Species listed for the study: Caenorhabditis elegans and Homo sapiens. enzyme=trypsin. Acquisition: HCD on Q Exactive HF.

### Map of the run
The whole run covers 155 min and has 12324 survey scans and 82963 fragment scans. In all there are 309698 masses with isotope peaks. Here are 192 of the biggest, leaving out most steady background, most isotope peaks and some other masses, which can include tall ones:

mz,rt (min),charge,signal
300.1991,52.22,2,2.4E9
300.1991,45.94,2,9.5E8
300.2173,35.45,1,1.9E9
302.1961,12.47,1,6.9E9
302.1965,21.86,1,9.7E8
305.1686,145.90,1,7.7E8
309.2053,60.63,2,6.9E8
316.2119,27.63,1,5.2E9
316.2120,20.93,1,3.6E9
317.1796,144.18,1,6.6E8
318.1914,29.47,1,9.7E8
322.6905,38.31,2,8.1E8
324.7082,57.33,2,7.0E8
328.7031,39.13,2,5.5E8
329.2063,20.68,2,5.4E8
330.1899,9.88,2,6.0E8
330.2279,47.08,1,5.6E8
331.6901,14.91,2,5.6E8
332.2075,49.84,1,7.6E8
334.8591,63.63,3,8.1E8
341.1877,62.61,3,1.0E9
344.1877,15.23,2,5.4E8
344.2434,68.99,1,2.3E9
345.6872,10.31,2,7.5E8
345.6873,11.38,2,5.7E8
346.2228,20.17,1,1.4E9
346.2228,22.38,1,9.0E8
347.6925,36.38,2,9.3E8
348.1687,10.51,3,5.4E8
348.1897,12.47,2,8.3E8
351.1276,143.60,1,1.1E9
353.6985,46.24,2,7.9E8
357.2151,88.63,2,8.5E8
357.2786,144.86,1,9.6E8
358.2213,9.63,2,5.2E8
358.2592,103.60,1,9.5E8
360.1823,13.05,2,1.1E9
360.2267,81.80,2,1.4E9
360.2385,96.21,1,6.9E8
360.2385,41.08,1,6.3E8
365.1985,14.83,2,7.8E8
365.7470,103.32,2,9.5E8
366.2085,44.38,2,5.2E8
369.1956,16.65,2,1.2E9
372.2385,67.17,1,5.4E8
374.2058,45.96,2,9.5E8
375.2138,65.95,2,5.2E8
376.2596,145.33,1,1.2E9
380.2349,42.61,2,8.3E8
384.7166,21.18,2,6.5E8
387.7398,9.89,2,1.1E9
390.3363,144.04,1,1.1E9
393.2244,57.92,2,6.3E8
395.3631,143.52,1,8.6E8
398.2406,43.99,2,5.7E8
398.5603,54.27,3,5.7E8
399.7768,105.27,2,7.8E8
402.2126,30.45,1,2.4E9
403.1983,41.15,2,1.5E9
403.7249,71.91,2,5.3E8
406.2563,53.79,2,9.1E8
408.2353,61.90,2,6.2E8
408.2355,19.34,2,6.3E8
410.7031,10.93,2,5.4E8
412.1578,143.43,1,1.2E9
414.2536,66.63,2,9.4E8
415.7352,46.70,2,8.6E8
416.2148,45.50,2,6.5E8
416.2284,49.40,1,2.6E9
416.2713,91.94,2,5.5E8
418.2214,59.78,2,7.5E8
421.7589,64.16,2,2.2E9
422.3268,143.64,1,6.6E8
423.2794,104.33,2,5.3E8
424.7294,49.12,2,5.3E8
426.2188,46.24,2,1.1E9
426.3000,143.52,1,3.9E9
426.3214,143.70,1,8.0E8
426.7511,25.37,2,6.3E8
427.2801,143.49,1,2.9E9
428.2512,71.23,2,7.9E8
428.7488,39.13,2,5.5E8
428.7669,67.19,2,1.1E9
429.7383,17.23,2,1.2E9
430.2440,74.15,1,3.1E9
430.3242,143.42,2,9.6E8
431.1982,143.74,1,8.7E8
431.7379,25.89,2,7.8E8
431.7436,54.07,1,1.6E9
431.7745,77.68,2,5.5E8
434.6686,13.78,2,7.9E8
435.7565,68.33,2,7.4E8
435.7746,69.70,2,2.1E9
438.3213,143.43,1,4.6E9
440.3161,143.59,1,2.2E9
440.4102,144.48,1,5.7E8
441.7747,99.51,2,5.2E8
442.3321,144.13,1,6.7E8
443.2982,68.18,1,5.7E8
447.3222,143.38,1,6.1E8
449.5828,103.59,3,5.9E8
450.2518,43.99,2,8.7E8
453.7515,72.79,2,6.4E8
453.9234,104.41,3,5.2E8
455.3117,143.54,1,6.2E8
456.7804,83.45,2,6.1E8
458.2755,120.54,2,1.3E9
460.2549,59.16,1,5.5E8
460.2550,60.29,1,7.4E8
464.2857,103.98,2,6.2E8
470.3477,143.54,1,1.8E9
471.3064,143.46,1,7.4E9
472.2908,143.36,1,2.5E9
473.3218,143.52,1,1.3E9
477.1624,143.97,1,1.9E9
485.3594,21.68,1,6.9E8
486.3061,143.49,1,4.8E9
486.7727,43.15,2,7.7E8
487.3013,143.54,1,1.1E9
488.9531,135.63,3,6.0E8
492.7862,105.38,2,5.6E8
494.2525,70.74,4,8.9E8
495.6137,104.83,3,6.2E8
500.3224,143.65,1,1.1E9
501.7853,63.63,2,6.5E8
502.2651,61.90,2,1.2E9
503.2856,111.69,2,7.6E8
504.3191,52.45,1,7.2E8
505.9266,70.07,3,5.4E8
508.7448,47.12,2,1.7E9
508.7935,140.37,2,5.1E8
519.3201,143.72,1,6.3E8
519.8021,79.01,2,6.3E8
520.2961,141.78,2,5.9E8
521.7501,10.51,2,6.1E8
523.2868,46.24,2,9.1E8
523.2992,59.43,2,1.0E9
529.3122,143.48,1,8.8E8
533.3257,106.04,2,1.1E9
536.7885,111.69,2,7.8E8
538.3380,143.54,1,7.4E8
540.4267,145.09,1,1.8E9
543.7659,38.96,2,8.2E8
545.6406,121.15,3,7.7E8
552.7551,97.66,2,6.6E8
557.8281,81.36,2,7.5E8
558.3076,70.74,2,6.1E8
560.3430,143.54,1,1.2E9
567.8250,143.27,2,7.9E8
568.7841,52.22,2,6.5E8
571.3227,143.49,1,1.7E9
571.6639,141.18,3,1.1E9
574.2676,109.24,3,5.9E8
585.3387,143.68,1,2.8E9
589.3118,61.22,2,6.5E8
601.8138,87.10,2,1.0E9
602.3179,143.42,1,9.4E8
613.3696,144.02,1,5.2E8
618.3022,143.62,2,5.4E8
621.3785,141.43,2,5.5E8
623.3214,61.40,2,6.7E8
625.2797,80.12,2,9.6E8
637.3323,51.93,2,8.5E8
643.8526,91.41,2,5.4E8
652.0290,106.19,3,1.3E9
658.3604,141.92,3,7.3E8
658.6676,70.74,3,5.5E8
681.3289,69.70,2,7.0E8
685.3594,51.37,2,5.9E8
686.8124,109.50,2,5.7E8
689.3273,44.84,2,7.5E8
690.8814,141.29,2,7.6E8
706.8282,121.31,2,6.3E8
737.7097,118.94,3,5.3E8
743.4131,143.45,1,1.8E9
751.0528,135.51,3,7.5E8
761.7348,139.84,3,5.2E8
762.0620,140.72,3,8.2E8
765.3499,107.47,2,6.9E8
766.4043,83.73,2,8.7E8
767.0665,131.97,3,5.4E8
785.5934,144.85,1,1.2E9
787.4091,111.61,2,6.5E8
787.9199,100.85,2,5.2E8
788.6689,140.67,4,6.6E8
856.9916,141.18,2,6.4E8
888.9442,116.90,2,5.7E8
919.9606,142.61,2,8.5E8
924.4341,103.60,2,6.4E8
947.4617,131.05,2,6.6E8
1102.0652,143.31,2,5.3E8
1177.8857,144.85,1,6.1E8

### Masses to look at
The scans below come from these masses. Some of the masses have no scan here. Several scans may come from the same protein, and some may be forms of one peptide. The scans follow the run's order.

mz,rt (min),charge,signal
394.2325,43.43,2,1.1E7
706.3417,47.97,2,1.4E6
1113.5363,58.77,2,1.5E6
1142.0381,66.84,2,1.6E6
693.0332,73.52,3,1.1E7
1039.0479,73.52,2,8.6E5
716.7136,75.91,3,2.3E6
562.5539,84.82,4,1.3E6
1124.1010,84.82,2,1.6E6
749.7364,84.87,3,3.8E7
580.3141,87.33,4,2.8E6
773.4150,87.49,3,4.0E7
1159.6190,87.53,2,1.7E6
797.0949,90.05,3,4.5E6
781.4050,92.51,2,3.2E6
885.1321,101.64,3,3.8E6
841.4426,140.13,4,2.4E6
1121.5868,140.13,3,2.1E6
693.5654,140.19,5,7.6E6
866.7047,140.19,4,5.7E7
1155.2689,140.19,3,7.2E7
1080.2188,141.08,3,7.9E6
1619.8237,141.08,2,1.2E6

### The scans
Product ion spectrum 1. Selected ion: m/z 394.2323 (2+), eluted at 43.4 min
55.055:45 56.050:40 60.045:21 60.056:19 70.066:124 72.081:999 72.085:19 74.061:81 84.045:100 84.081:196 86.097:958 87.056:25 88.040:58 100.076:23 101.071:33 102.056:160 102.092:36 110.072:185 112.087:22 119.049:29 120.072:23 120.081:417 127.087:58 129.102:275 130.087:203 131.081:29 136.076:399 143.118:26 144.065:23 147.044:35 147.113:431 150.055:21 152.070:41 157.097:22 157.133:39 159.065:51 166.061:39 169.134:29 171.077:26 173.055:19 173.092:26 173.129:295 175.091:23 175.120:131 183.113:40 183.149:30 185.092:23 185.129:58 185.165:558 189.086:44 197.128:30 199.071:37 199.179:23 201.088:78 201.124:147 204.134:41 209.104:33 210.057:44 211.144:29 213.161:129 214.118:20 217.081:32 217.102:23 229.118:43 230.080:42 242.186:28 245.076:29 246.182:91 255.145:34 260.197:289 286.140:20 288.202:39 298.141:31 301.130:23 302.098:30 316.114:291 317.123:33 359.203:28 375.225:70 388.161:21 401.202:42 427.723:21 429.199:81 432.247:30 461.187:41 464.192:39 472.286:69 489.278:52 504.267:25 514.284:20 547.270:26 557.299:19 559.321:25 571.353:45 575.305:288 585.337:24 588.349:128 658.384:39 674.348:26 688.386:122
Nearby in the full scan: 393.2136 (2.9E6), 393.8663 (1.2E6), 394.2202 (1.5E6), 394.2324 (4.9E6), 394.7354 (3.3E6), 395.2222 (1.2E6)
Assigned peaks:
- 72.081: immonium V
- 84.045: immonium E-H2O
- 84.081: immonium K-NH3
- 86.097: immonium L/I
- 88.040: immonium D
- 102.056: immonium E
- 129.102: y1-H2O
- 130.087: y1-NH3
- 147.113: y1
- 157.133: int LA-CO
- 173.092: int AE-CO
- 185.129: int LA
- 185.165: a2
- 201.088: int AE
- 201.124: int DI-CO
- 213.161: b2
- 217.081: int ED-CO
- 229.118: int DI
- 242.186: y2-H2O
- 245.076: int ED
- 260.197: y2
- 316.114: int AED
- 375.225: y3
- 429.199: int LAED
- 504.267: y4
- 557.299: y5-H2O
- 575.305: y5
- 688.386: y6
Leading candidate: VLAEDIK
Confidence: 95%

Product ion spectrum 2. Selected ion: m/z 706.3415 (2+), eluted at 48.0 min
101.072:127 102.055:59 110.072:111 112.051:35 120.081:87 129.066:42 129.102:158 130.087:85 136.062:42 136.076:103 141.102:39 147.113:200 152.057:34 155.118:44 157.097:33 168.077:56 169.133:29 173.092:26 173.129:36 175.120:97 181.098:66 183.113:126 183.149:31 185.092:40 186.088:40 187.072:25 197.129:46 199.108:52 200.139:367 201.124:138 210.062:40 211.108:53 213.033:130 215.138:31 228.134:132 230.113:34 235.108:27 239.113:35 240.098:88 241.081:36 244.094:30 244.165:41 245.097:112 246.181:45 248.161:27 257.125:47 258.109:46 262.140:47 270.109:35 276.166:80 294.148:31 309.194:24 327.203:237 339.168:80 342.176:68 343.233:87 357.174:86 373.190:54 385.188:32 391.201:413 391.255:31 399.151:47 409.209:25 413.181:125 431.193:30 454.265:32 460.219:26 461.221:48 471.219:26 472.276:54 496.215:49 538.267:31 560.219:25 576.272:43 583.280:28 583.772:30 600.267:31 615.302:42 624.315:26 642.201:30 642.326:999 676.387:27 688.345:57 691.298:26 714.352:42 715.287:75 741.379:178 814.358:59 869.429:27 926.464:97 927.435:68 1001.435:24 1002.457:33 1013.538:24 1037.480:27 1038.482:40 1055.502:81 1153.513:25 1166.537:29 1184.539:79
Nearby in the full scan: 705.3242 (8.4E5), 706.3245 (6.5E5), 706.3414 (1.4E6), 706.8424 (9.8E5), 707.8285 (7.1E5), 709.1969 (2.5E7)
Assigned peaks:
- 102.055: immonium E
- 129.102: y1-H2O
- 130.087: y1-NH3
- 147.113: y1
- 186.088: int GGA
- 200.139: a2
- 211.108: b2-NH3
- 228.134: b2
- 244.094: int EGG
- 246.181: y2
- 270.109: int PGD
- 339.168: b3-H2O
- 343.233: y3
- 357.174: b3
- 399.151: int PGDE
- 454.265: y4-H2O
- 472.276: y4
- 583.772: y12-H2O^2
- 600.267: b6
- 741.379: y7
- 869.429: y9
- 926.464: y10
- 1037.480: y11-H2O
- 1038.482: y11-NH3
- 1055.502: y11
- 1166.537: y12-H2O
- 1184.539: y12
Leading candidate: NIEEGGAPGDEPVK
Confidence: 99%

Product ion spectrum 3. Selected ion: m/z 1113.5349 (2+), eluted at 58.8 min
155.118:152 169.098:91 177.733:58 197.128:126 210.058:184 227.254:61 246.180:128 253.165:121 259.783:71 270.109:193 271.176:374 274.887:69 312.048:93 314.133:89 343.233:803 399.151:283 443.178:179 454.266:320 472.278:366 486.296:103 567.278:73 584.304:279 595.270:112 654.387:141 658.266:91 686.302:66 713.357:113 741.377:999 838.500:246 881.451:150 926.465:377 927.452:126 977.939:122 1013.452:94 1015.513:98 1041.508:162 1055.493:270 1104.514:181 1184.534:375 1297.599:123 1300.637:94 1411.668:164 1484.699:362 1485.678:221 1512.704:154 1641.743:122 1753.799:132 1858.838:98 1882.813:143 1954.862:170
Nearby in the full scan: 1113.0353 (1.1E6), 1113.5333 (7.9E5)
Assigned peaks:
- 169.098: int AP
- 197.128: int PV
- 246.180: y2
- 253.165: b3-H2O
- 270.109: int PGD
- 271.176: b3
- 314.133: int PTD
- 343.233: y3
- 399.151: int PGDE
- 443.178: int PTDE
- 454.266: y4-H2O
- 472.278: y4
- 567.278: b6-NH3
- 584.304: b6
- 595.270: int PGDEPV
- 658.266: int PTDETN
- 713.357: b7
- 741.377: y7
- 926.465: y10
- 977.939: y19^2
- 1013.452: y20^2
- 1041.508: b10
- 1055.493: y11
- 1104.514: parent-NH3^2
- 1184.534: y12
- 1411.668: y14
- 1484.699: b15
- 1512.704: y15
- 1641.743: y16
- 1753.799: b18
- 1882.813: b19
- 1954.862: y19
Leading candidate: KAAPTDETNIEEGGAPGDEPVK isolated at M+1
Confidence: 99%

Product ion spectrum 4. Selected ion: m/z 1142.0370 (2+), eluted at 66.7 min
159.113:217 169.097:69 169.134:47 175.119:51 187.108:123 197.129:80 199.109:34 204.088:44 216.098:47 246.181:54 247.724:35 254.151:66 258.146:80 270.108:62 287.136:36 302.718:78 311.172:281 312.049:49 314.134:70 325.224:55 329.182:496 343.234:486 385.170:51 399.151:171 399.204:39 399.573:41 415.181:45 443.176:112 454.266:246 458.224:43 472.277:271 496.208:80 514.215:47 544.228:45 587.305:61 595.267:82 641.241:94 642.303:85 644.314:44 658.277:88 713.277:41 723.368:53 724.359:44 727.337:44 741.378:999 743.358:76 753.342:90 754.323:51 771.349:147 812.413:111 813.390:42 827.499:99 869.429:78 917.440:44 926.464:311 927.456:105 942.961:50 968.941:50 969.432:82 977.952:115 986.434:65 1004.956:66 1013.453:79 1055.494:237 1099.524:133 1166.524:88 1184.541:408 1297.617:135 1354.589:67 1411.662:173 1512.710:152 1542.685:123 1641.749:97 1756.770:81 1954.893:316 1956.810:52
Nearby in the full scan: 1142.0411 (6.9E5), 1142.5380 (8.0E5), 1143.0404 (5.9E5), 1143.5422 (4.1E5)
Compared with scan 2, the neutral mass is about 871.39 Da heavier. The peaks in common include that scan's y2, y3, y4, y7, y9, y10, y11 and y12. Shifted by that mass: that scan's b2 to 1099.524 (b10 here).
Assigned peaks:
- 159.113: a1
- 169.097: int AP
- 169.134: int PV-CO
- 197.129: int PV
- 199.109: int PT
- 216.098: int TN
- 246.181: y2
- 258.146: b2
- 270.108: int PGD
- 311.172: b3-H2O
- 314.134: int PTD
- 325.224: y3-H2O
- 329.182: b3
- 343.234: y3
- 385.170: int APTD
- 399.151: int PGDE
- 443.176: int PTDE
- 454.266: y4-H2O
- 458.224: int ETNI
- 472.277: y4
- 587.305: y5
- 595.267: int PGDEPV
- 642.303: b6
- 644.314: y6
- 723.368: y7-H2O
- 724.359: y7-NH3
- 727.337: b14-H2O^2
- 741.378: y7
- 743.358: a7
- 753.342: b7-H2O
- 754.323: b7-NH3
- 771.349: b7
- 812.413: y8
- 869.429: y9
- 926.464: y10
- 968.941: y19-H2O^2
- 969.432: b9-NH3
- 977.952: y19^2
- 986.434: b9
- 1004.956: y20-NH3^2
- 1013.453: y20^2
- 1055.494: y11
- 1099.524: b10
- 1166.524: y12-H2O
- 1184.541: y12
- 1297.617: y13
- 1411.662: y14
- 1512.710: y15
- 1542.685: b15
- 1641.749: y16
- 1756.770: y17
- 1954.893: y19
Leading candidate: K[+58.0055]AAPTDETNIEEGGAPGDEPVK
Confidence: 65%
Runners-up: [+58.0055]-KAAPTDETNIEEGGAPGDEPVK, 10%
These differ only in where the modification sits.

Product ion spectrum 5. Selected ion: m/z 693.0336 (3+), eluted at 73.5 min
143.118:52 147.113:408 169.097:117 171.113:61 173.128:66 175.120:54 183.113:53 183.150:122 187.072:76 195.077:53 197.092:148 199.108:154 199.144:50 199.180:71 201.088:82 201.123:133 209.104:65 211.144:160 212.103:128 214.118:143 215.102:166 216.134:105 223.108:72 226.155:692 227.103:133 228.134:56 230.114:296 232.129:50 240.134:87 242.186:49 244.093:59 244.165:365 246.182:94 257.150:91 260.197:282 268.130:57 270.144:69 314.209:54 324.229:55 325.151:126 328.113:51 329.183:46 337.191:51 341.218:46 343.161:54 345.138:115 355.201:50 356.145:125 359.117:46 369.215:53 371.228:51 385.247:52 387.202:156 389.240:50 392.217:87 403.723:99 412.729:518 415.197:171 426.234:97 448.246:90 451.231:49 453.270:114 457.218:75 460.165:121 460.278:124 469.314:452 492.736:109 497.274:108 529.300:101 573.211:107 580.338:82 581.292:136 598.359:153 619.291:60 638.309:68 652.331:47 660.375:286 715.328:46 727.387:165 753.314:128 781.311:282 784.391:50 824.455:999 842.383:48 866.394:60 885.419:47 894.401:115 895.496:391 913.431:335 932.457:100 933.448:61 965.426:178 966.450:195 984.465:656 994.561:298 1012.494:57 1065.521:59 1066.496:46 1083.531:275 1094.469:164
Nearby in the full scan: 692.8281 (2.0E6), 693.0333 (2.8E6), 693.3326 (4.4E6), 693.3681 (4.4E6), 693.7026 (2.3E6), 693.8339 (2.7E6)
Assigned peaks:
- 143.118: int AV-CO
- 147.113: y1
- 169.097: b2
- 171.113: int AV
- 173.128: int TV-CO
- 183.113: int TV-H2O
- 187.072: int EG
- 199.108: int PT
- 199.144: int VV
- 201.088: int EA
- 201.123: int TV
- 212.103: int QT-H2O
- 226.155: y2-H2O
- 227.103: int PE
- 228.134: int VQ
- 230.114: int QT
- 244.165: y2
- 270.144: b3
- 329.183: int TVQ
- 341.218: a4
- 355.201: y6-H2O^2
- 356.145: int PEE
- 369.215: b4
- 403.723: y7-H2O^2
- 412.729: y7^2
- 426.234: int PTVQ
- 448.246: y8^2
- 469.314: y4
- 497.274: b5
- 580.338: y5-H2O
- 581.292: b6-NH3
- 598.359: y5
- 727.387: y6
- 784.391: b8
- 824.455: y7
- 895.496: y8
- 913.431: b9
- 966.450: b10-H2O
- 984.465: b10
- 994.561: y9
- 1065.521: b11-H2O
- 1066.496: b11-NH3
- 1083.531: b11
Leading candidate: APTVQTEGEAVVAPEEPKPK
Confidence: 98%

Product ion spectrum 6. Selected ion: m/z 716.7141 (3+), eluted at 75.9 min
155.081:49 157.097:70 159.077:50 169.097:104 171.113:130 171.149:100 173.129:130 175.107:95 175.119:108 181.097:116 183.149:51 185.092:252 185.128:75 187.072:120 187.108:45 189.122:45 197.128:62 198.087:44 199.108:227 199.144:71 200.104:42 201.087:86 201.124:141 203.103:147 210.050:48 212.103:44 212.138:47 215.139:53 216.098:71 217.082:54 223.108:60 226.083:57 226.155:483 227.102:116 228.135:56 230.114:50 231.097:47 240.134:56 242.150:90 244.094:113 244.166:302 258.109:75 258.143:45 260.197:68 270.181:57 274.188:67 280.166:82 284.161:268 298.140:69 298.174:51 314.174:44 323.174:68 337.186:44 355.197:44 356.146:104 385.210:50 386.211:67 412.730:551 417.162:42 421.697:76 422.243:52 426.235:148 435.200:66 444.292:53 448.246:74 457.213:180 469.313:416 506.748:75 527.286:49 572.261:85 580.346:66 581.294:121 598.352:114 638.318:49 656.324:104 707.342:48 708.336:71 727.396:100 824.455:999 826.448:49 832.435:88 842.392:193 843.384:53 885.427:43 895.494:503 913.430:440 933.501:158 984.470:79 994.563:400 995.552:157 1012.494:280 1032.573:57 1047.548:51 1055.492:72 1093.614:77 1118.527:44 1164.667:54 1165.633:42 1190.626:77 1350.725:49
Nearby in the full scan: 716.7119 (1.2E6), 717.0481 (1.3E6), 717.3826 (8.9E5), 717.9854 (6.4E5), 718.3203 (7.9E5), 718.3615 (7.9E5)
Relative to scan 5, this peptide measures about 71.04 Da heavier. Recurring here: scan 5's y4, y5, y6, y7, y7^2, y8, y8^2 and y9. Shifted by that mass: scan 5's b2 to 240.134 (b3 here), b9 to 984.470 (b10 here), b10 to 1055.492 (b11 here).
Assigned peaks:
- 212.138: a3
- 226.155: y2-H2O
- 240.134: b3
- 244.166: y2
- 258.109: int GEA
- 270.181: int AVV
- 280.166: int PTV-H2O
- 298.140: int APE
- 298.174: int PTV
- 323.174: b4-H2O
- 355.197: y6-H2O^2
- 356.146: int PEE
- 412.730: y7^2
- 417.162: int TEGE
- 422.243: b5-H2O
- 426.235: int PTVQ
- 448.246: y8^2
- 469.313: y4
- 527.286: int PTVQT
- 580.346: y5-H2O
- 581.294: int PEEPK
- 598.352: y5
- 656.324: int PTVQTE
- 727.396: y6
- 824.455: y7
- 895.494: y8
- 984.470: b10
- 994.563: y9
- 1055.492: b11
- 1093.614: y10
- 1164.667: y11
- 1350.725: y13
Leading candidate: AAPTVQTEGEAVVAPEEPKPK
Confidence: 99%

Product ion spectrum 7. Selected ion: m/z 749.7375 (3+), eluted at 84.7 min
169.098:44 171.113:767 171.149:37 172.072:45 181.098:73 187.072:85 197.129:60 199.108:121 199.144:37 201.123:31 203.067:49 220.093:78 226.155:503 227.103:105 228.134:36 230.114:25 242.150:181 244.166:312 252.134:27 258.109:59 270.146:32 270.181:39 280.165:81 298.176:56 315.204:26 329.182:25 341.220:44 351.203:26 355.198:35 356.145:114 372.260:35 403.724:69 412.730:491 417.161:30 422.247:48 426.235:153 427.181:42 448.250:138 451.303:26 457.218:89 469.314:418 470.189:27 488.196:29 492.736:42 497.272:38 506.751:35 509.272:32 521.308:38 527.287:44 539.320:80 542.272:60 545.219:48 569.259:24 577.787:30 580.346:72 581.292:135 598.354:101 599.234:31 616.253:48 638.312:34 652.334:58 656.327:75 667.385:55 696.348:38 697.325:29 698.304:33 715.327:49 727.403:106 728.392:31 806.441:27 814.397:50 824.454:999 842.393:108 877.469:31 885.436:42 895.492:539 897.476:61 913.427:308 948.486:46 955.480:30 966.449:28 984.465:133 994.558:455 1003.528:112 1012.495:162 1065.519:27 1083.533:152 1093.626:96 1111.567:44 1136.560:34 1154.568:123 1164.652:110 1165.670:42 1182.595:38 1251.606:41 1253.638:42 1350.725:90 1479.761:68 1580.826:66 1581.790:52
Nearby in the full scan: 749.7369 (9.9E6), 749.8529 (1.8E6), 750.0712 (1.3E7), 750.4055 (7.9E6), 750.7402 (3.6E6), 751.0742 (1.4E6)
Compared with scan 6, this peptide measures about 99.07 Da heavier. The peaks in common include that scan's y7, y7^2, y8, y8^2, y9, y10, y11 and y13. Moved by the same mass: scan 6's b10 to 1083.533 (b11 here), b11 to 1154.568 (b12 here).
Assigned peaks:
- 169.098: int AP
- 171.113: b2
- 171.149: int VV-CO
- 181.098: int PT-H2O
- 187.072: int EG
- 199.108: int PT
- 199.144: int VV
- 201.123: int TV
- 226.155: y2-H2O
- 227.103: int PE
- 228.134: int VQ
- 230.114: int QT
- 242.150: b3
- 244.166: y2
- 252.134: int APT-H2O
- 258.109: int GEA
- 270.146: int APT
- 270.181: int AVV
- 280.165: int PTV-H2O
- 298.176: int PTV
- 329.182: int TVQ
- 341.220: int AVVA
- 355.198: y6-H2O^2
- 356.145: int PEE
- 372.260: y3
- 403.724: y7-H2O^2
- 412.730: y7^2
- 417.161: int TEGE
- 426.235: int PTVQ
- 427.181: int APEE
- 448.250: y8^2
- 451.303: y4-H2O
- 469.314: y4
- 521.308: b6-H2O
- 527.287: int PTVQT
- 539.320: b6
- 580.346: y5-H2O
- 581.292: int PEEPK
- 598.354: y5
- 656.327: int PTVQTE
- 667.385: b7
- 727.403: y6
- 806.441: y7-H2O
- 824.454: y7
- 877.469: y8-H2O
- 895.492: y8
- 897.476: b9
- 994.558: y9
- 1003.528: y19^2
- 1065.519: b11-H2O
- 1083.533: b11
- 1093.626: y10
- 1136.560: b12-H2O
- 1154.568: b12
- 1164.652: y11
- 1253.638: b13
- 1350.725: y13
- 1479.761: y14
- 1580.826: y15
Leading candidate: VAAPTVQTEGEAVVAPEEPKPK
Confidence: 99%

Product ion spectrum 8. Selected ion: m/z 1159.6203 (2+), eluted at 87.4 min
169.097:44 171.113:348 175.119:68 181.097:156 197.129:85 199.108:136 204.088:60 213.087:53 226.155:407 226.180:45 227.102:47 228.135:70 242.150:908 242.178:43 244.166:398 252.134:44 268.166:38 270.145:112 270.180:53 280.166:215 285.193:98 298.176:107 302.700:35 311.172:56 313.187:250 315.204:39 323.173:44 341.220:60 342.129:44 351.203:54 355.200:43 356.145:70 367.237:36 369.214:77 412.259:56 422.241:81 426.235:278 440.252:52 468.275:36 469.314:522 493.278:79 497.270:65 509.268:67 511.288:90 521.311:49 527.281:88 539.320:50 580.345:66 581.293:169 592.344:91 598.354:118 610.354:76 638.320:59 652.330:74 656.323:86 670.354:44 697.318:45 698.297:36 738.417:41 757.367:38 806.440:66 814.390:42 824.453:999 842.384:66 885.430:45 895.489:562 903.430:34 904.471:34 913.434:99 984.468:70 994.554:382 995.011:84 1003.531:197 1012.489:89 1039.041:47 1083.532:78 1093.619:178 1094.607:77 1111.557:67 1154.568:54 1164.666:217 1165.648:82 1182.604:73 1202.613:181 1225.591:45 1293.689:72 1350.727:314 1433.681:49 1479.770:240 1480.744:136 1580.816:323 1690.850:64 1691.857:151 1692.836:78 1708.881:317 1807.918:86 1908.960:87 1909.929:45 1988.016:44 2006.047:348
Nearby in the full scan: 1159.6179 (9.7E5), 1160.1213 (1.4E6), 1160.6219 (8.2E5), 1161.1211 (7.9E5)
Relative to scan 7, the neutral mass is about 71.04 Da heavier. Recurring here: that scan's y8, y9, y10, y11, y13, y14, y15 and y19^2. Moved by the same mass: scan 7's b2 to 242.150 (b3 here), b3 to 313.187 (b4 here), b6 to 610.354 (b7 here), b7 to 738.417 (b8 here), b11 to 1154.568 (b12 here).
Assigned peaks:
- 169.097: int AP
- 171.113: b2
- 181.097: int PT-H2O
- 199.108: int PT
- 226.155: y2-H2O
- 227.102: int PE
- 228.135: int VQ
- 242.150: b3
- 244.166: y2
- 252.134: int APT-H2O
- 268.166: int VAP
- 270.145: int APT
- 270.180: int AVV
- 280.166: int PTV-H2O
- 285.193: a4
- 298.176: int PTV
- 313.187: b4
- 341.220: int AVVA
- 355.200: int EPK
- 356.145: int PEE
- 367.237: int VVAP
- 369.214: int APTV
- 426.235: int PTVQ
- 469.314: y4
- 493.278: b6-H2O
- 511.288: b6
- 527.281: int PTVQT
- 580.345: y5-H2O
- 581.293: int PEEPK
- 592.344: b7-H2O
- 598.354: y5
- 610.354: b7
- 656.323: int PTVQTE
- 738.417: b8
- 806.440: y7-H2O
- 824.453: y7
- 895.489: y8
- 904.471: y17^2
- 994.554: y9
- 995.011: y19-NH3^2
- 1003.531: y19^2
- 1039.041: y20^2
- 1093.619: y10
- 1154.568: b12
- 1164.666: y11
- 1225.591: b13
- 1293.689: y12
- 1350.727: y13
- 1479.770: y14
- 1580.816: y15
- 1690.850: y16-H2O
- 1691.857: y16-NH3
- 1708.881: y16
- 1807.918: y17
- 1908.960: y18
- 1988.016: y19-H2O
- 2006.047: y19
Leading candidate: AVAAPTVQTEGEAVVAPEEPKPK
Confidence: 99%

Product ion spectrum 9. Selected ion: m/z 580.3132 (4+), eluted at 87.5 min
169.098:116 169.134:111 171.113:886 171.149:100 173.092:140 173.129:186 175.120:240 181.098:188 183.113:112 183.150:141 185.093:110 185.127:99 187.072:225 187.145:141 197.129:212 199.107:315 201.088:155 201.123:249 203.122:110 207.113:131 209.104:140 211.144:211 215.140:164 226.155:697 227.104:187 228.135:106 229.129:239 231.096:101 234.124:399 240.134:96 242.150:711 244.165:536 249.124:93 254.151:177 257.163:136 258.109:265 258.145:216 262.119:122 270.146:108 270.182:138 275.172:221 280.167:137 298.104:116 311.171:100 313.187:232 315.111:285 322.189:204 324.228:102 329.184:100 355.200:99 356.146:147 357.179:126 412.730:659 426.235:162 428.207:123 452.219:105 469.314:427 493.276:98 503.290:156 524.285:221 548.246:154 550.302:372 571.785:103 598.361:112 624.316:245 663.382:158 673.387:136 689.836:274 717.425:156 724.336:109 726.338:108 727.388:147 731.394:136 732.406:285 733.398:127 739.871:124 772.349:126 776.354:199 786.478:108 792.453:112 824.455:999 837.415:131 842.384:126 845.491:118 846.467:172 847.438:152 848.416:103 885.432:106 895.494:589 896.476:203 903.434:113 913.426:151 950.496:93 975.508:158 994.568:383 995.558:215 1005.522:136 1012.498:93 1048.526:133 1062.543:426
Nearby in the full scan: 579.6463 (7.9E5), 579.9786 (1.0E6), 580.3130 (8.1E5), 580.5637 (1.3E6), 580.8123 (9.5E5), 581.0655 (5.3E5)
Same neutral mass as scan 8, in a different charge state and at about the same time. Recurring here: that scan's b3, b4, y2, y4, y5, y7, y8 and y9.
Assigned peaks:
- 171.113: b2
- 226.155: y2-H2O
- 240.134: int AAP
- 242.150: b3
- 244.165: y2
- 258.109: int GEA
- 270.146: int APT
- 270.182: int AVV
- 311.171: int TVQ-H2O
- 313.187: b4
- 329.184: int TVQ
- 355.200: y6-H2O^2
- 356.146: int PEE
- 357.179: int GEAV
- 412.730: y7^2
- 426.235: int PTVQ
- 469.314: y4
- 493.276: b6-H2O
- 598.361: y5
- 731.394: y14-H2O^2
- 824.455: y7
- 895.494: y8
- 950.496: b10-H2O
- 994.568: y9
Leading candidate: AVAAPTVQTEGEAVVAPEEPKPK
Confidence: 90%

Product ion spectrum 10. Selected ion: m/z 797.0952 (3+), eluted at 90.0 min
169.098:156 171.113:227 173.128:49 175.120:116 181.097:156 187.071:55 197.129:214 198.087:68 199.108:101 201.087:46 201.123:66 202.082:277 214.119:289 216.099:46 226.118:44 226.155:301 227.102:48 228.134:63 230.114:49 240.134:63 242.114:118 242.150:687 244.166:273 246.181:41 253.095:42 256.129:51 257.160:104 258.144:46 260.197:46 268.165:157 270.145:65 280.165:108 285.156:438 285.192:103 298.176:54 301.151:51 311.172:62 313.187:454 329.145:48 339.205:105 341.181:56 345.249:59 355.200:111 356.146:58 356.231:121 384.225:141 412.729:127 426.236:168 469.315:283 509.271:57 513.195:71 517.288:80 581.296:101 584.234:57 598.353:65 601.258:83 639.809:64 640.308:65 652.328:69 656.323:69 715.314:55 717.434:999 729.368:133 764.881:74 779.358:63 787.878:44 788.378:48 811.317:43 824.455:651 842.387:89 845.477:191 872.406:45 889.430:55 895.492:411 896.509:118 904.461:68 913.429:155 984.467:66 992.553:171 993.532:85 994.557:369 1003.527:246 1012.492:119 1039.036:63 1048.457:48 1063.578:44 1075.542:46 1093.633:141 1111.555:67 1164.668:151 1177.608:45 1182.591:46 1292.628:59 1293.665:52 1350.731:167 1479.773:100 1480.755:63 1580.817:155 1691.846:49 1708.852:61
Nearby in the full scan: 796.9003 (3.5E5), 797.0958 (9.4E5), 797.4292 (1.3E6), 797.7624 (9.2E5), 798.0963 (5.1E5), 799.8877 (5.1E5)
Compared with scan 8, this peptide measures about 71.04 Da heavier. The peaks in common include scan 8's y9, y10, y11, y13, y14, y15, y19^2 and y20^2. Moved by the same mass: that scan's b2 to 242.150 (b3 here), b3 to 313.187 (b4 here), b4 to 384.225 (b5 here).
Assigned peaks:
- 226.155: y2-H2O
- 240.134: int AAP
- 242.150: b3
- 244.166: y2
- 268.165: int VAP
- 270.145: int APT
- 280.165: int PTV-H2O
- 285.192: a4
- 298.176: int PTV
- 313.187: b4
- 339.205: int VAAP
- 341.181: int AAPT
- 355.200: y6-H2O^2
- 356.146: int PEE
- 356.231: a5
- 384.225: b5
- 412.729: y7^2
- 426.236: int PTVQ
- 469.315: y4
- 581.296: int PEEPK
- 598.353: y5
- 656.323: int PTVQTE
- 824.455: y7
- 895.492: y8
- 994.557: y9
- 1003.527: y19^2
- 1039.036: y20^2
- 1093.633: y10
- 1164.668: y11
- 1350.731: y13
- 1479.773: y14
- 1580.817: y15
- 1691.846: y16-NH3
Leading candidate: AAVAAPTVQTEGEAVVAPEEPKPK
Confidence: 99%

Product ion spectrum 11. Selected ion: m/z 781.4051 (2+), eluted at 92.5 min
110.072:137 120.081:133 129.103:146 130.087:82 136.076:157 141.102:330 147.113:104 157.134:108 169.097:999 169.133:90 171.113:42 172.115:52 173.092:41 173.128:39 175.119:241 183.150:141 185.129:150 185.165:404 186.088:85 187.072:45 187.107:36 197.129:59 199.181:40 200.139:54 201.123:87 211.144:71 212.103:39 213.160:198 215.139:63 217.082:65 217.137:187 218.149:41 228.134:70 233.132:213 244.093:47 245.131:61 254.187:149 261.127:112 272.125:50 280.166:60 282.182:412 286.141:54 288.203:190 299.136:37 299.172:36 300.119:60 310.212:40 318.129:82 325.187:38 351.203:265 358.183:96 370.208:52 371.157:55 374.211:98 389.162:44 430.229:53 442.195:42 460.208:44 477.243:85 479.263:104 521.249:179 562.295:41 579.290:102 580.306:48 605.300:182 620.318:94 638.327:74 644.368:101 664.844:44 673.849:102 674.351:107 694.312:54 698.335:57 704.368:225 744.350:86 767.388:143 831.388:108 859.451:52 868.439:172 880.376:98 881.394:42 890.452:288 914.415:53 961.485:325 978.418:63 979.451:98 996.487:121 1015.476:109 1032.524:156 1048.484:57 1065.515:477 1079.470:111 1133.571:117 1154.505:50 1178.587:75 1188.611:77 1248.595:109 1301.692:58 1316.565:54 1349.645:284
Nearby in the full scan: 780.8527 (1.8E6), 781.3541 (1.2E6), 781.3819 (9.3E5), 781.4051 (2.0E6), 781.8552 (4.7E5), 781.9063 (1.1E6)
Assigned peaks:
- 175.119: y1
- 185.165: a2
- 213.160: b2
- 300.119: int TDT-H2O
- 318.129: int TDT
- 477.243: y4
- 605.300: y5
- 704.368: y6
- 890.452: y7
- 961.485: y8
- 1032.524: y9
- 1133.571: y10
- 1248.595: y11
- 1349.645: y12
Leading candidate: VITDTAAWVQSQSR
Confidence: 99%

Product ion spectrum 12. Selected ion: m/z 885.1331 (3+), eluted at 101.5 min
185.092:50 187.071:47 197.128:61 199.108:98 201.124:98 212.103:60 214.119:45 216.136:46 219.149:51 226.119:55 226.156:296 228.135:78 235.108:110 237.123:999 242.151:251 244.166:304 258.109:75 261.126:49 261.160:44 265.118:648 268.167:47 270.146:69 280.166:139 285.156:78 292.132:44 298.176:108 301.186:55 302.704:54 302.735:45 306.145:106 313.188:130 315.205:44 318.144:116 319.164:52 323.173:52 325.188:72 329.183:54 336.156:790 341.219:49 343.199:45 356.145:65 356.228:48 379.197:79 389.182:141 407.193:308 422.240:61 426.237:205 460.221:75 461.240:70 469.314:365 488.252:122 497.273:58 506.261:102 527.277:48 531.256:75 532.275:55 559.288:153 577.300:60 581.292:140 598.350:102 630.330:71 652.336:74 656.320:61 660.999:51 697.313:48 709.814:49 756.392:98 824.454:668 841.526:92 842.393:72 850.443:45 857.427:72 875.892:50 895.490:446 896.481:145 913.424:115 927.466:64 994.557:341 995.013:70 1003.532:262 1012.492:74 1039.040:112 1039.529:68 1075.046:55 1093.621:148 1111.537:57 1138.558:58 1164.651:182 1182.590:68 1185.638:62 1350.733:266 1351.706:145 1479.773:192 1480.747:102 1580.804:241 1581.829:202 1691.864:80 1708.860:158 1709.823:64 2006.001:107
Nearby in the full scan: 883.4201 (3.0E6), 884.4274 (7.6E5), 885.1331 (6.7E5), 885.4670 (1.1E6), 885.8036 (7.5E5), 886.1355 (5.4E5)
Compared with scan 10, the neutral mass is about 264.11 Da heavier. Shared peaks include scan 10's y9, y10, y11, y13, y14, y15, y19^2 and y20^2. Moved by the same mass: scan 10's b3 to 506.261 (b5 here), b4 to 577.300 (b6 here).
Assigned peaks:
- 187.071: int EG
- 199.108: int PT
- 201.124: int TV
- 226.156: y2-H2O
- 228.135: int VQ
- 235.108: int YA
- 237.123: a2
- 242.151: int AAV
- 244.166: y2
- 258.109: int GEA
- 265.118: b2
- 268.167: int VAP
- 270.146: int APT
- 280.166: int PTV-H2O
- 298.176: int PTV
- 306.145: int YAA
- 313.188: int AAVA
- 318.144: b3-H2O
- 329.183: int TVQ
- 336.156: b3
- 341.219: int AVVA
- 356.145: int PEE
- 379.197: a4
- 389.182: b4-H2O
- 407.193: b4
- 426.237: int PTVQ
- 469.314: y4
- 488.252: b5-H2O
- 506.261: b5
- 559.288: b6-H2O
- 577.300: b6
- 581.292: int PEEPK
- 598.350: y5
- 630.330: b7-H2O
- 824.454: y7
- 895.490: y8
- 994.557: y9
- 995.013: y19-NH3^2
- 1003.532: y19^2
- 1039.040: y20^2
- 1093.621: y10
- 1164.651: y11
- 1350.733: y13
- 1479.773: y14
- 1580.804: y15
- 1691.864: y16-NH3
- 1708.860: y16
Leading candidate: TYAAVAAPTVQTEGEAVVAPEEPKPK
Confidence: 99%

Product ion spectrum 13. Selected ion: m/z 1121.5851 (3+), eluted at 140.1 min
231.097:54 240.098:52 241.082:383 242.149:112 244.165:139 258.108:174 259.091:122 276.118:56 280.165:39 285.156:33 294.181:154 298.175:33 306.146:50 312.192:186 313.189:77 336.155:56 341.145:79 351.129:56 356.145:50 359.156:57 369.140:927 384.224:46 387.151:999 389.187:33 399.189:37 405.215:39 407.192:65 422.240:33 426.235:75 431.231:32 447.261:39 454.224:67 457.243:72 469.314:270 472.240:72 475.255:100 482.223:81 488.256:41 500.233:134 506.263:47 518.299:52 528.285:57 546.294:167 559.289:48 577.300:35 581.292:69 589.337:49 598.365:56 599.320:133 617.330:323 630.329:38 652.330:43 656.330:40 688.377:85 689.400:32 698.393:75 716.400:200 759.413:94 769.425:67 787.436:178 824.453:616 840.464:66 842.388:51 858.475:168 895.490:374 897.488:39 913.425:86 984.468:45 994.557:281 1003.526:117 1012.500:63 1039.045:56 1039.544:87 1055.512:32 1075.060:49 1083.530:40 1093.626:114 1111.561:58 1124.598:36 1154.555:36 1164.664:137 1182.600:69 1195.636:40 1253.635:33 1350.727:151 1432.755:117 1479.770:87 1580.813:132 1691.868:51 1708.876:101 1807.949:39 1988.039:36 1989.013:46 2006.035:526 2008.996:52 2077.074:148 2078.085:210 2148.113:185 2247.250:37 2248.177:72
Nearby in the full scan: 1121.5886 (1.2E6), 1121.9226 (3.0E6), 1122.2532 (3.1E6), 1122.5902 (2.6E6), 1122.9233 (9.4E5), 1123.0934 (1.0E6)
Relative to scan 12, the neutral mass is about 709.36 Da heavier. Recurring here: that scan's y10, y11, y13, y14, y15, y16, y19^2 and y20^2.
Assigned peaks:
- 231.097: a2
- 240.098: int EQ-H2O
- 241.082: b2-H2O
- 242.149: int QI
- 244.165: y2
- 258.108: int EQ
- 259.091: b2
- 280.165: int PTV-H2O
- 294.181: int PLT-H2O
- 298.175: int PTV
- 306.146: int YAA
- 312.192: int PLT
- 313.189: int AAVA
- 336.155: int TYA
- 356.145: int PEE
- 359.156: a3
- 369.140: b3-H2O
- 387.151: b3
- 405.215: int YAAV
- 407.192: int TYAA
- 426.235: int PTVQ
- 469.314: y4
- 472.240: a4
- 475.255: int PLTY
- 482.223: b4-H2O
- 500.233: b4
- 546.294: int PLTYA
- 581.292: int PEEPK
- 617.330: int PLTYAA
- 656.330: int PTVQTE
- 824.453: y7
- 895.490: y8
- 994.557: y9
- 1003.526: y19^2
- 1039.045: y20^2
- 1039.544: y20^2 isotope
- 1093.626: y10
- 1164.664: y11
- 1350.727: y13
- 1479.770: y14
- 1580.813: y15
- 1708.876: y16
- 1807.949: y17
- 1988.039: y19-H2O
- 1989.013: y19-NH3
- 2006.035: y19
- 2077.074: y20
- 2078.085: y20 isotope
- 2148.113: y21
Leading candidate: EEQIPLTYAAVAAPTVQTEGEAVVAPEEPKPK
Confidence: 99%

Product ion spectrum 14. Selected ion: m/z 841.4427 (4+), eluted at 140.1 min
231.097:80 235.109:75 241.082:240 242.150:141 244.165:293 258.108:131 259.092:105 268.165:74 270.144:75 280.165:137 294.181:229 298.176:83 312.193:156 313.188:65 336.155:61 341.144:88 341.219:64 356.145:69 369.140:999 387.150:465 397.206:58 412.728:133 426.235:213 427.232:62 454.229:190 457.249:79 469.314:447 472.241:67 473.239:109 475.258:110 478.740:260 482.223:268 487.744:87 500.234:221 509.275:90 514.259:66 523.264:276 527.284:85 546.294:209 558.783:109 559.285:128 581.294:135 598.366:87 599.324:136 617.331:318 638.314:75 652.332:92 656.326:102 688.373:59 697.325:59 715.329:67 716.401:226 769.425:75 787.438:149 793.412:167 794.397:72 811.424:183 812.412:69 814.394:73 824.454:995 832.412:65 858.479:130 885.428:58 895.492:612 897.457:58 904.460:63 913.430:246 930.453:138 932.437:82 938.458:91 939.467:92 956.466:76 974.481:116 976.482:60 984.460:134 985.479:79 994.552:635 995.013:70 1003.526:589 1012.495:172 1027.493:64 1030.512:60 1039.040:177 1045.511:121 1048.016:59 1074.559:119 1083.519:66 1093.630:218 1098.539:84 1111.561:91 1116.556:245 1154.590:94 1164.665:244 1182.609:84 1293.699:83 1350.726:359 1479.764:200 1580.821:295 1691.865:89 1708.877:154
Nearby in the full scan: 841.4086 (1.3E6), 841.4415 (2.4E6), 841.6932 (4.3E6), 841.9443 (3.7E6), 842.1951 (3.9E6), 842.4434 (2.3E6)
Same neutral mass as scan 13, in a different charge state and at about the same time. Shared peaks include scan 13's y10, y11, y13, y14, y15, y16, y19^2 and y20^2.
Assigned peaks:
- 231.097: a2
- 235.109: int YA
- 241.082: b2-H2O
- 242.150: int QI
- 244.165: y2
- 258.108: int EQ
- 259.092: b2
- 268.165: int VAP
- 270.144: int APT
- 280.165: int PTV-H2O
- 294.181: int PLT-H2O
- 298.176: int PTV
- 312.193: int PLT
- 313.188: int AAVA
- 336.155: int TYA
- 341.219: int AVVA
- 356.145: int PEE
- 369.140: b3-H2O
- 387.150: b3
- 397.206: int VAPE
- 412.728: y7^2
- 426.235: int PTVQ
- 469.314: y4
- 472.241: a4
- 475.258: int PLTY
- 482.223: b4-H2O
- 500.234: b4
- 527.284: int PTVQT
- 546.294: int PLTYA
- 581.294: int PEEPK
- 598.366: y5
- 617.331: int PLTYAA
- 656.326: int PTVQTE
- 793.412: b7-H2O
- 794.397: b7-NH3
- 811.424: b7
- 824.454: y7
- 895.492: y8
- 904.460: y17^2
- 956.466: b8-H2O
- 974.481: b8
- 994.552: y9
- 995.013: y19-NH3^2
- 1003.526: y19^2
- 1027.493: b9-H2O
- 1039.040: y20^2
- 1045.511: b9
- 1074.559: y21^2
- 1093.630: y10
- 1098.539: b10-H2O
- 1116.556: b10
- 1164.665: y11
- 1293.699: y12
- 1350.726: y13
- 1479.764: y14
- 1580.821: y15
- 1691.865: y16-NH3
- 1708.877: y16
Leading candidate: EEQIPLTYAAVAAPTVQTEGEAVVAPEEPKPK
Confidence: 99%

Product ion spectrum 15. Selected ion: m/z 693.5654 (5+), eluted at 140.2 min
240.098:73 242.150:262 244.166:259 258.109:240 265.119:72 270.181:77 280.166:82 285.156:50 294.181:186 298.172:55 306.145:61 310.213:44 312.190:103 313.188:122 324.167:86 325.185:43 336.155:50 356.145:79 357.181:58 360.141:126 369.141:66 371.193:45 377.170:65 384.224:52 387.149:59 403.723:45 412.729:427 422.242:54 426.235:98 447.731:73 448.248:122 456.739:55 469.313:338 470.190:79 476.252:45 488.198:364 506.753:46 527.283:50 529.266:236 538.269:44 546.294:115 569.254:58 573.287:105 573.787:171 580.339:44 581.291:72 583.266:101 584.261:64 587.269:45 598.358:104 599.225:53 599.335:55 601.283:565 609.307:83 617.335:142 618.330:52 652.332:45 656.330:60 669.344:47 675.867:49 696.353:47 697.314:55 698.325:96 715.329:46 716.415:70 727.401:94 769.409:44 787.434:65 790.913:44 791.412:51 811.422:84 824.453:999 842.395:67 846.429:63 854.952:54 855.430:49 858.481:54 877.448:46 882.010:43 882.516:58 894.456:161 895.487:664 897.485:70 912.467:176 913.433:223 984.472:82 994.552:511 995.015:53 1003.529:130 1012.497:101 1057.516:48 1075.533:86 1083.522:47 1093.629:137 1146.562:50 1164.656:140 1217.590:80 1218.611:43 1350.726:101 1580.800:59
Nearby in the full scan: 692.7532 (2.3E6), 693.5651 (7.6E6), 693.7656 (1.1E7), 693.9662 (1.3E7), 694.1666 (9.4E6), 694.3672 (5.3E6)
Relative to scan 14, this peptide measures about 101.05 Da heavier. The peaks in common include scan 14's y7^2, y8, y9, y10, y11, y13, y15 and y19^2. Moved by the same mass: that scan's b2 to 360.141 (b3 here), b3 to 488.198 (b4 here), b4 to 601.283 (b5 here), b7 to 912.467 (b8 here), b8 to 1075.533 (b9 here).
Assigned peaks:
- 240.098: int EQ-H2O
- 242.150: int QI
- 244.166: y2
- 258.109: int EQ
- 265.119: int TY
- 270.181: int AVV
- 294.181: int PLT-H2O
- 306.145: int YAA
- 312.190: int PLT
- 313.188: int AAVA
- 336.155: int TYA
- 356.145: int PEE
- 360.141: b3
- 369.141: int EEQ-H2O
- 371.193: int EQI
- 387.149: int EEQ
- 403.723: y7-H2O^2
- 412.729: y7^2
- 426.235: int PTVQ
- 448.248: y8^2
- 469.313: y4
- 470.190: b4-H2O
- 488.198: b4
- 527.283: int PTVQT
- 546.294: int PLTYA
- 573.287: a5
- 580.339: y5-H2O
- 581.291: int PEEPK
- 583.266: b5-H2O
- 584.261: b5-NH3
- 598.358: y5
- 601.283: b5
- 656.330: int PTVQTE
- 669.344: y19^3
- 675.867: y13^2
- 727.401: y6
- 790.913: y15^2
- 791.412: y15^2 isotope
- 811.422: b7
- 824.453: y7
- 846.429: y16-NH3^2
- 854.952: y16^2
- 894.456: b8-H2O
- 895.487: y8
- 912.467: b8
- 994.552: y9
- 995.015: y19-NH3^2
- 1003.529: y19^2
- 1057.516: b9-H2O
- 1075.533: b9
- 1093.629: y10
- 1146.562: b10
- 1164.656: y11
- 1217.590: b11
- 1350.726: y13
- 1580.800: y15
Leading candidate: TEEQIPLTYAAVAAPTVQTEGEAVVAPEEPKPK
Confidence: 99%

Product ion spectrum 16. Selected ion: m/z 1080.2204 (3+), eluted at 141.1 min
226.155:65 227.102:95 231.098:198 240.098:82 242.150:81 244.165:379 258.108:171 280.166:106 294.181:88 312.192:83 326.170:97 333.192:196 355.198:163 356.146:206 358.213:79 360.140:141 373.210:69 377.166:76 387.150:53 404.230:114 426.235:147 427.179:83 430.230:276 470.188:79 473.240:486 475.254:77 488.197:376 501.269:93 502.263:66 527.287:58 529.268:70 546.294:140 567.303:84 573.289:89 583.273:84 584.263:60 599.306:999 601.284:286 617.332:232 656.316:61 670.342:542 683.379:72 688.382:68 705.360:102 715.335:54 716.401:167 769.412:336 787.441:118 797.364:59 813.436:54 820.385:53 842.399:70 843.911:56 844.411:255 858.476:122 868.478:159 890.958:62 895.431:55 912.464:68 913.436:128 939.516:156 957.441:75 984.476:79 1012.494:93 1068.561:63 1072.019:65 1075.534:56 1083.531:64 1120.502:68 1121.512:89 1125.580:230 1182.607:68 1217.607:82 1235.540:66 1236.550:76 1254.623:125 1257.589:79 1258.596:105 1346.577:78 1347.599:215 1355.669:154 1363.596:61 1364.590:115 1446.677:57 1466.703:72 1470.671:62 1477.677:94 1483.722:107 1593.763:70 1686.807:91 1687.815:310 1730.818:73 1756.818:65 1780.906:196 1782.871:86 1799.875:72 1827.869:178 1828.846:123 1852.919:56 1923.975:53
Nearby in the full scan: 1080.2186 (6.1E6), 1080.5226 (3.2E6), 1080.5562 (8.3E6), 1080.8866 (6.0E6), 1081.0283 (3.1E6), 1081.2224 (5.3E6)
Relative to scan 15, the neutral mass is about 225.15 Da lighter. Recurring here: scan 15's b3, b4, b5, b8, b9, b11 and y2. Moved by the same mass: that scan's y5 to 373.210 (y3 here), y7 to 599.306 (y5 here), y8 to 670.342 (y6 here), y9 to 769.412 (y7 here), y10 to 868.478 (y8 here).
Assigned peaks:
- 226.155: y2-H2O
- 227.102: int PE
- 231.098: b2
- 240.098: int EQ-H2O
- 242.150: int QI
- 244.165: y2
- 258.108: int EQ
- 294.181: int PLT-H2O
- 312.192: int PLT
- 355.198: y3-H2O
- 356.146: int PEE
- 360.140: b3
- 373.210: y3
- 387.150: int EEQ
- 426.235: y8-NH3^2
- 430.230: int TVQT
- 470.188: b4-H2O
- 475.254: int PLTY
- 488.197: b4
- 527.287: int PTVQT
- 546.294: int PLTYA
- 573.289: a5
- 583.273: b5-H2O
- 584.263: b5-NH3
- 599.306: y5
- 601.284: b5
- 617.332: int PLTYAA
- 670.342: y6
- 769.412: y7
- 868.478: y8
- 890.958: y17^2
- 895.431: b8-NH3
- 912.464: b8
- 939.516: y9
- 1068.561: y10
- 1075.534: b9
- 1125.580: y11
- 1217.607: b11
- 1254.623: y12
- 1355.669: y13
- 1466.703: y14-NH3
- 1483.722: y14
- 1780.906: y17
Leading candidate: TEEQIPLTYAAVAAPTVQTEGEAVVAPEEPK
Confidence: 99%

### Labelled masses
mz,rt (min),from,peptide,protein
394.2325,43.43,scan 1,VLAEDIK,acs-13
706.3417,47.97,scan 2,NIEEGGAPGDEPVK,cav-1
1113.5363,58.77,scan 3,KAAPTDETNIEEGGAPGDEPVK isolated at M+1,cav-1
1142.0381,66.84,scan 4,K[+58.0055]AAPTDETNIEEGGAPGDEPVK (uncertain),"cav-1, if the peptide is right"
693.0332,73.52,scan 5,APTVQTEGEAVVAPEEPKPK,cav-1
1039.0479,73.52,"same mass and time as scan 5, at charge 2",APTVQTEGEAVVAPEEPKPK,cav-1
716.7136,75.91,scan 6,AAPTVQTEGEAVVAPEEPKPK,cav-1
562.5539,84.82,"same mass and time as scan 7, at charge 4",VAAPTVQTEGEAVVAPEEPKPK,cav-1
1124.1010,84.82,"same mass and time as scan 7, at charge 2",VAAPTVQTEGEAVVAPEEPKPK,cav-1
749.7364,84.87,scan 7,VAAPTVQTEGEAVVAPEEPKPK,cav-1
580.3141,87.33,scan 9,AVAAPTVQTEGEAVVAPEEPKPK,cav-1
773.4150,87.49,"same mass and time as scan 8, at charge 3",AVAAPTVQTEGEAVVAPEEPKPK,cav-1
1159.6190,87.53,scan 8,AVAAPTVQTEGEAVVAPEEPKPK,cav-1
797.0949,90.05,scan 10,AAVAAPTVQTEGEAVVAPEEPKPK,cav-1
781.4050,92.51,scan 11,VITDTAAWVQSQSR,acs-13
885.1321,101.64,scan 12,TYAAVAAPTVQTEGEAVVAPEEPKPK,cav-1
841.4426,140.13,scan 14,EEQIPLTYAAVAAPTVQTEGEAVVAPEEPKPK,cav-1
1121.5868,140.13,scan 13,EEQIPLTYAAVAAPTVQTEGEAVVAPEEPKPK,cav-1
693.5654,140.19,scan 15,TEEQIPLTYAAVAAPTVQTEGEAVVAPEEPKPK,cav-1
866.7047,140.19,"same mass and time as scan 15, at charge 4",TEEQIPLTYAAVAAPTVQTEGEAVVAPEEPKPK,cav-1
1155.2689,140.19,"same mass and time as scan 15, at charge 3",TEEQIPLTYAAVAAPTVQTEGEAVVAPEEPKPK,cav-1
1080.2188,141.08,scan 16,TEEQIPLTYAAVAAPTVQTEGEAVVAPEEPK,cav-1
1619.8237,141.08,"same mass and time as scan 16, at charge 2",TEEQIPLTYAAVAAPTVQTEGEAVVAPEEPK,cav-1

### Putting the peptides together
- Scans 1 and 11: 2 peptides of Long-chain-fatty-acid--CoA ligase (acs-13, Q9N302). These scans cover residues 2-15 and 371-377 of its 719 residues.
- Scans 2, 3, 5, 6, 7, 8, 9, 10, 12, 13, 14, 15 and 16: 11 peptides of Caveolin-1 (cav-1, Q94051). These scans cover residues 9-41 and 51-72 of its 235 residues. Scan 4 may belong here too.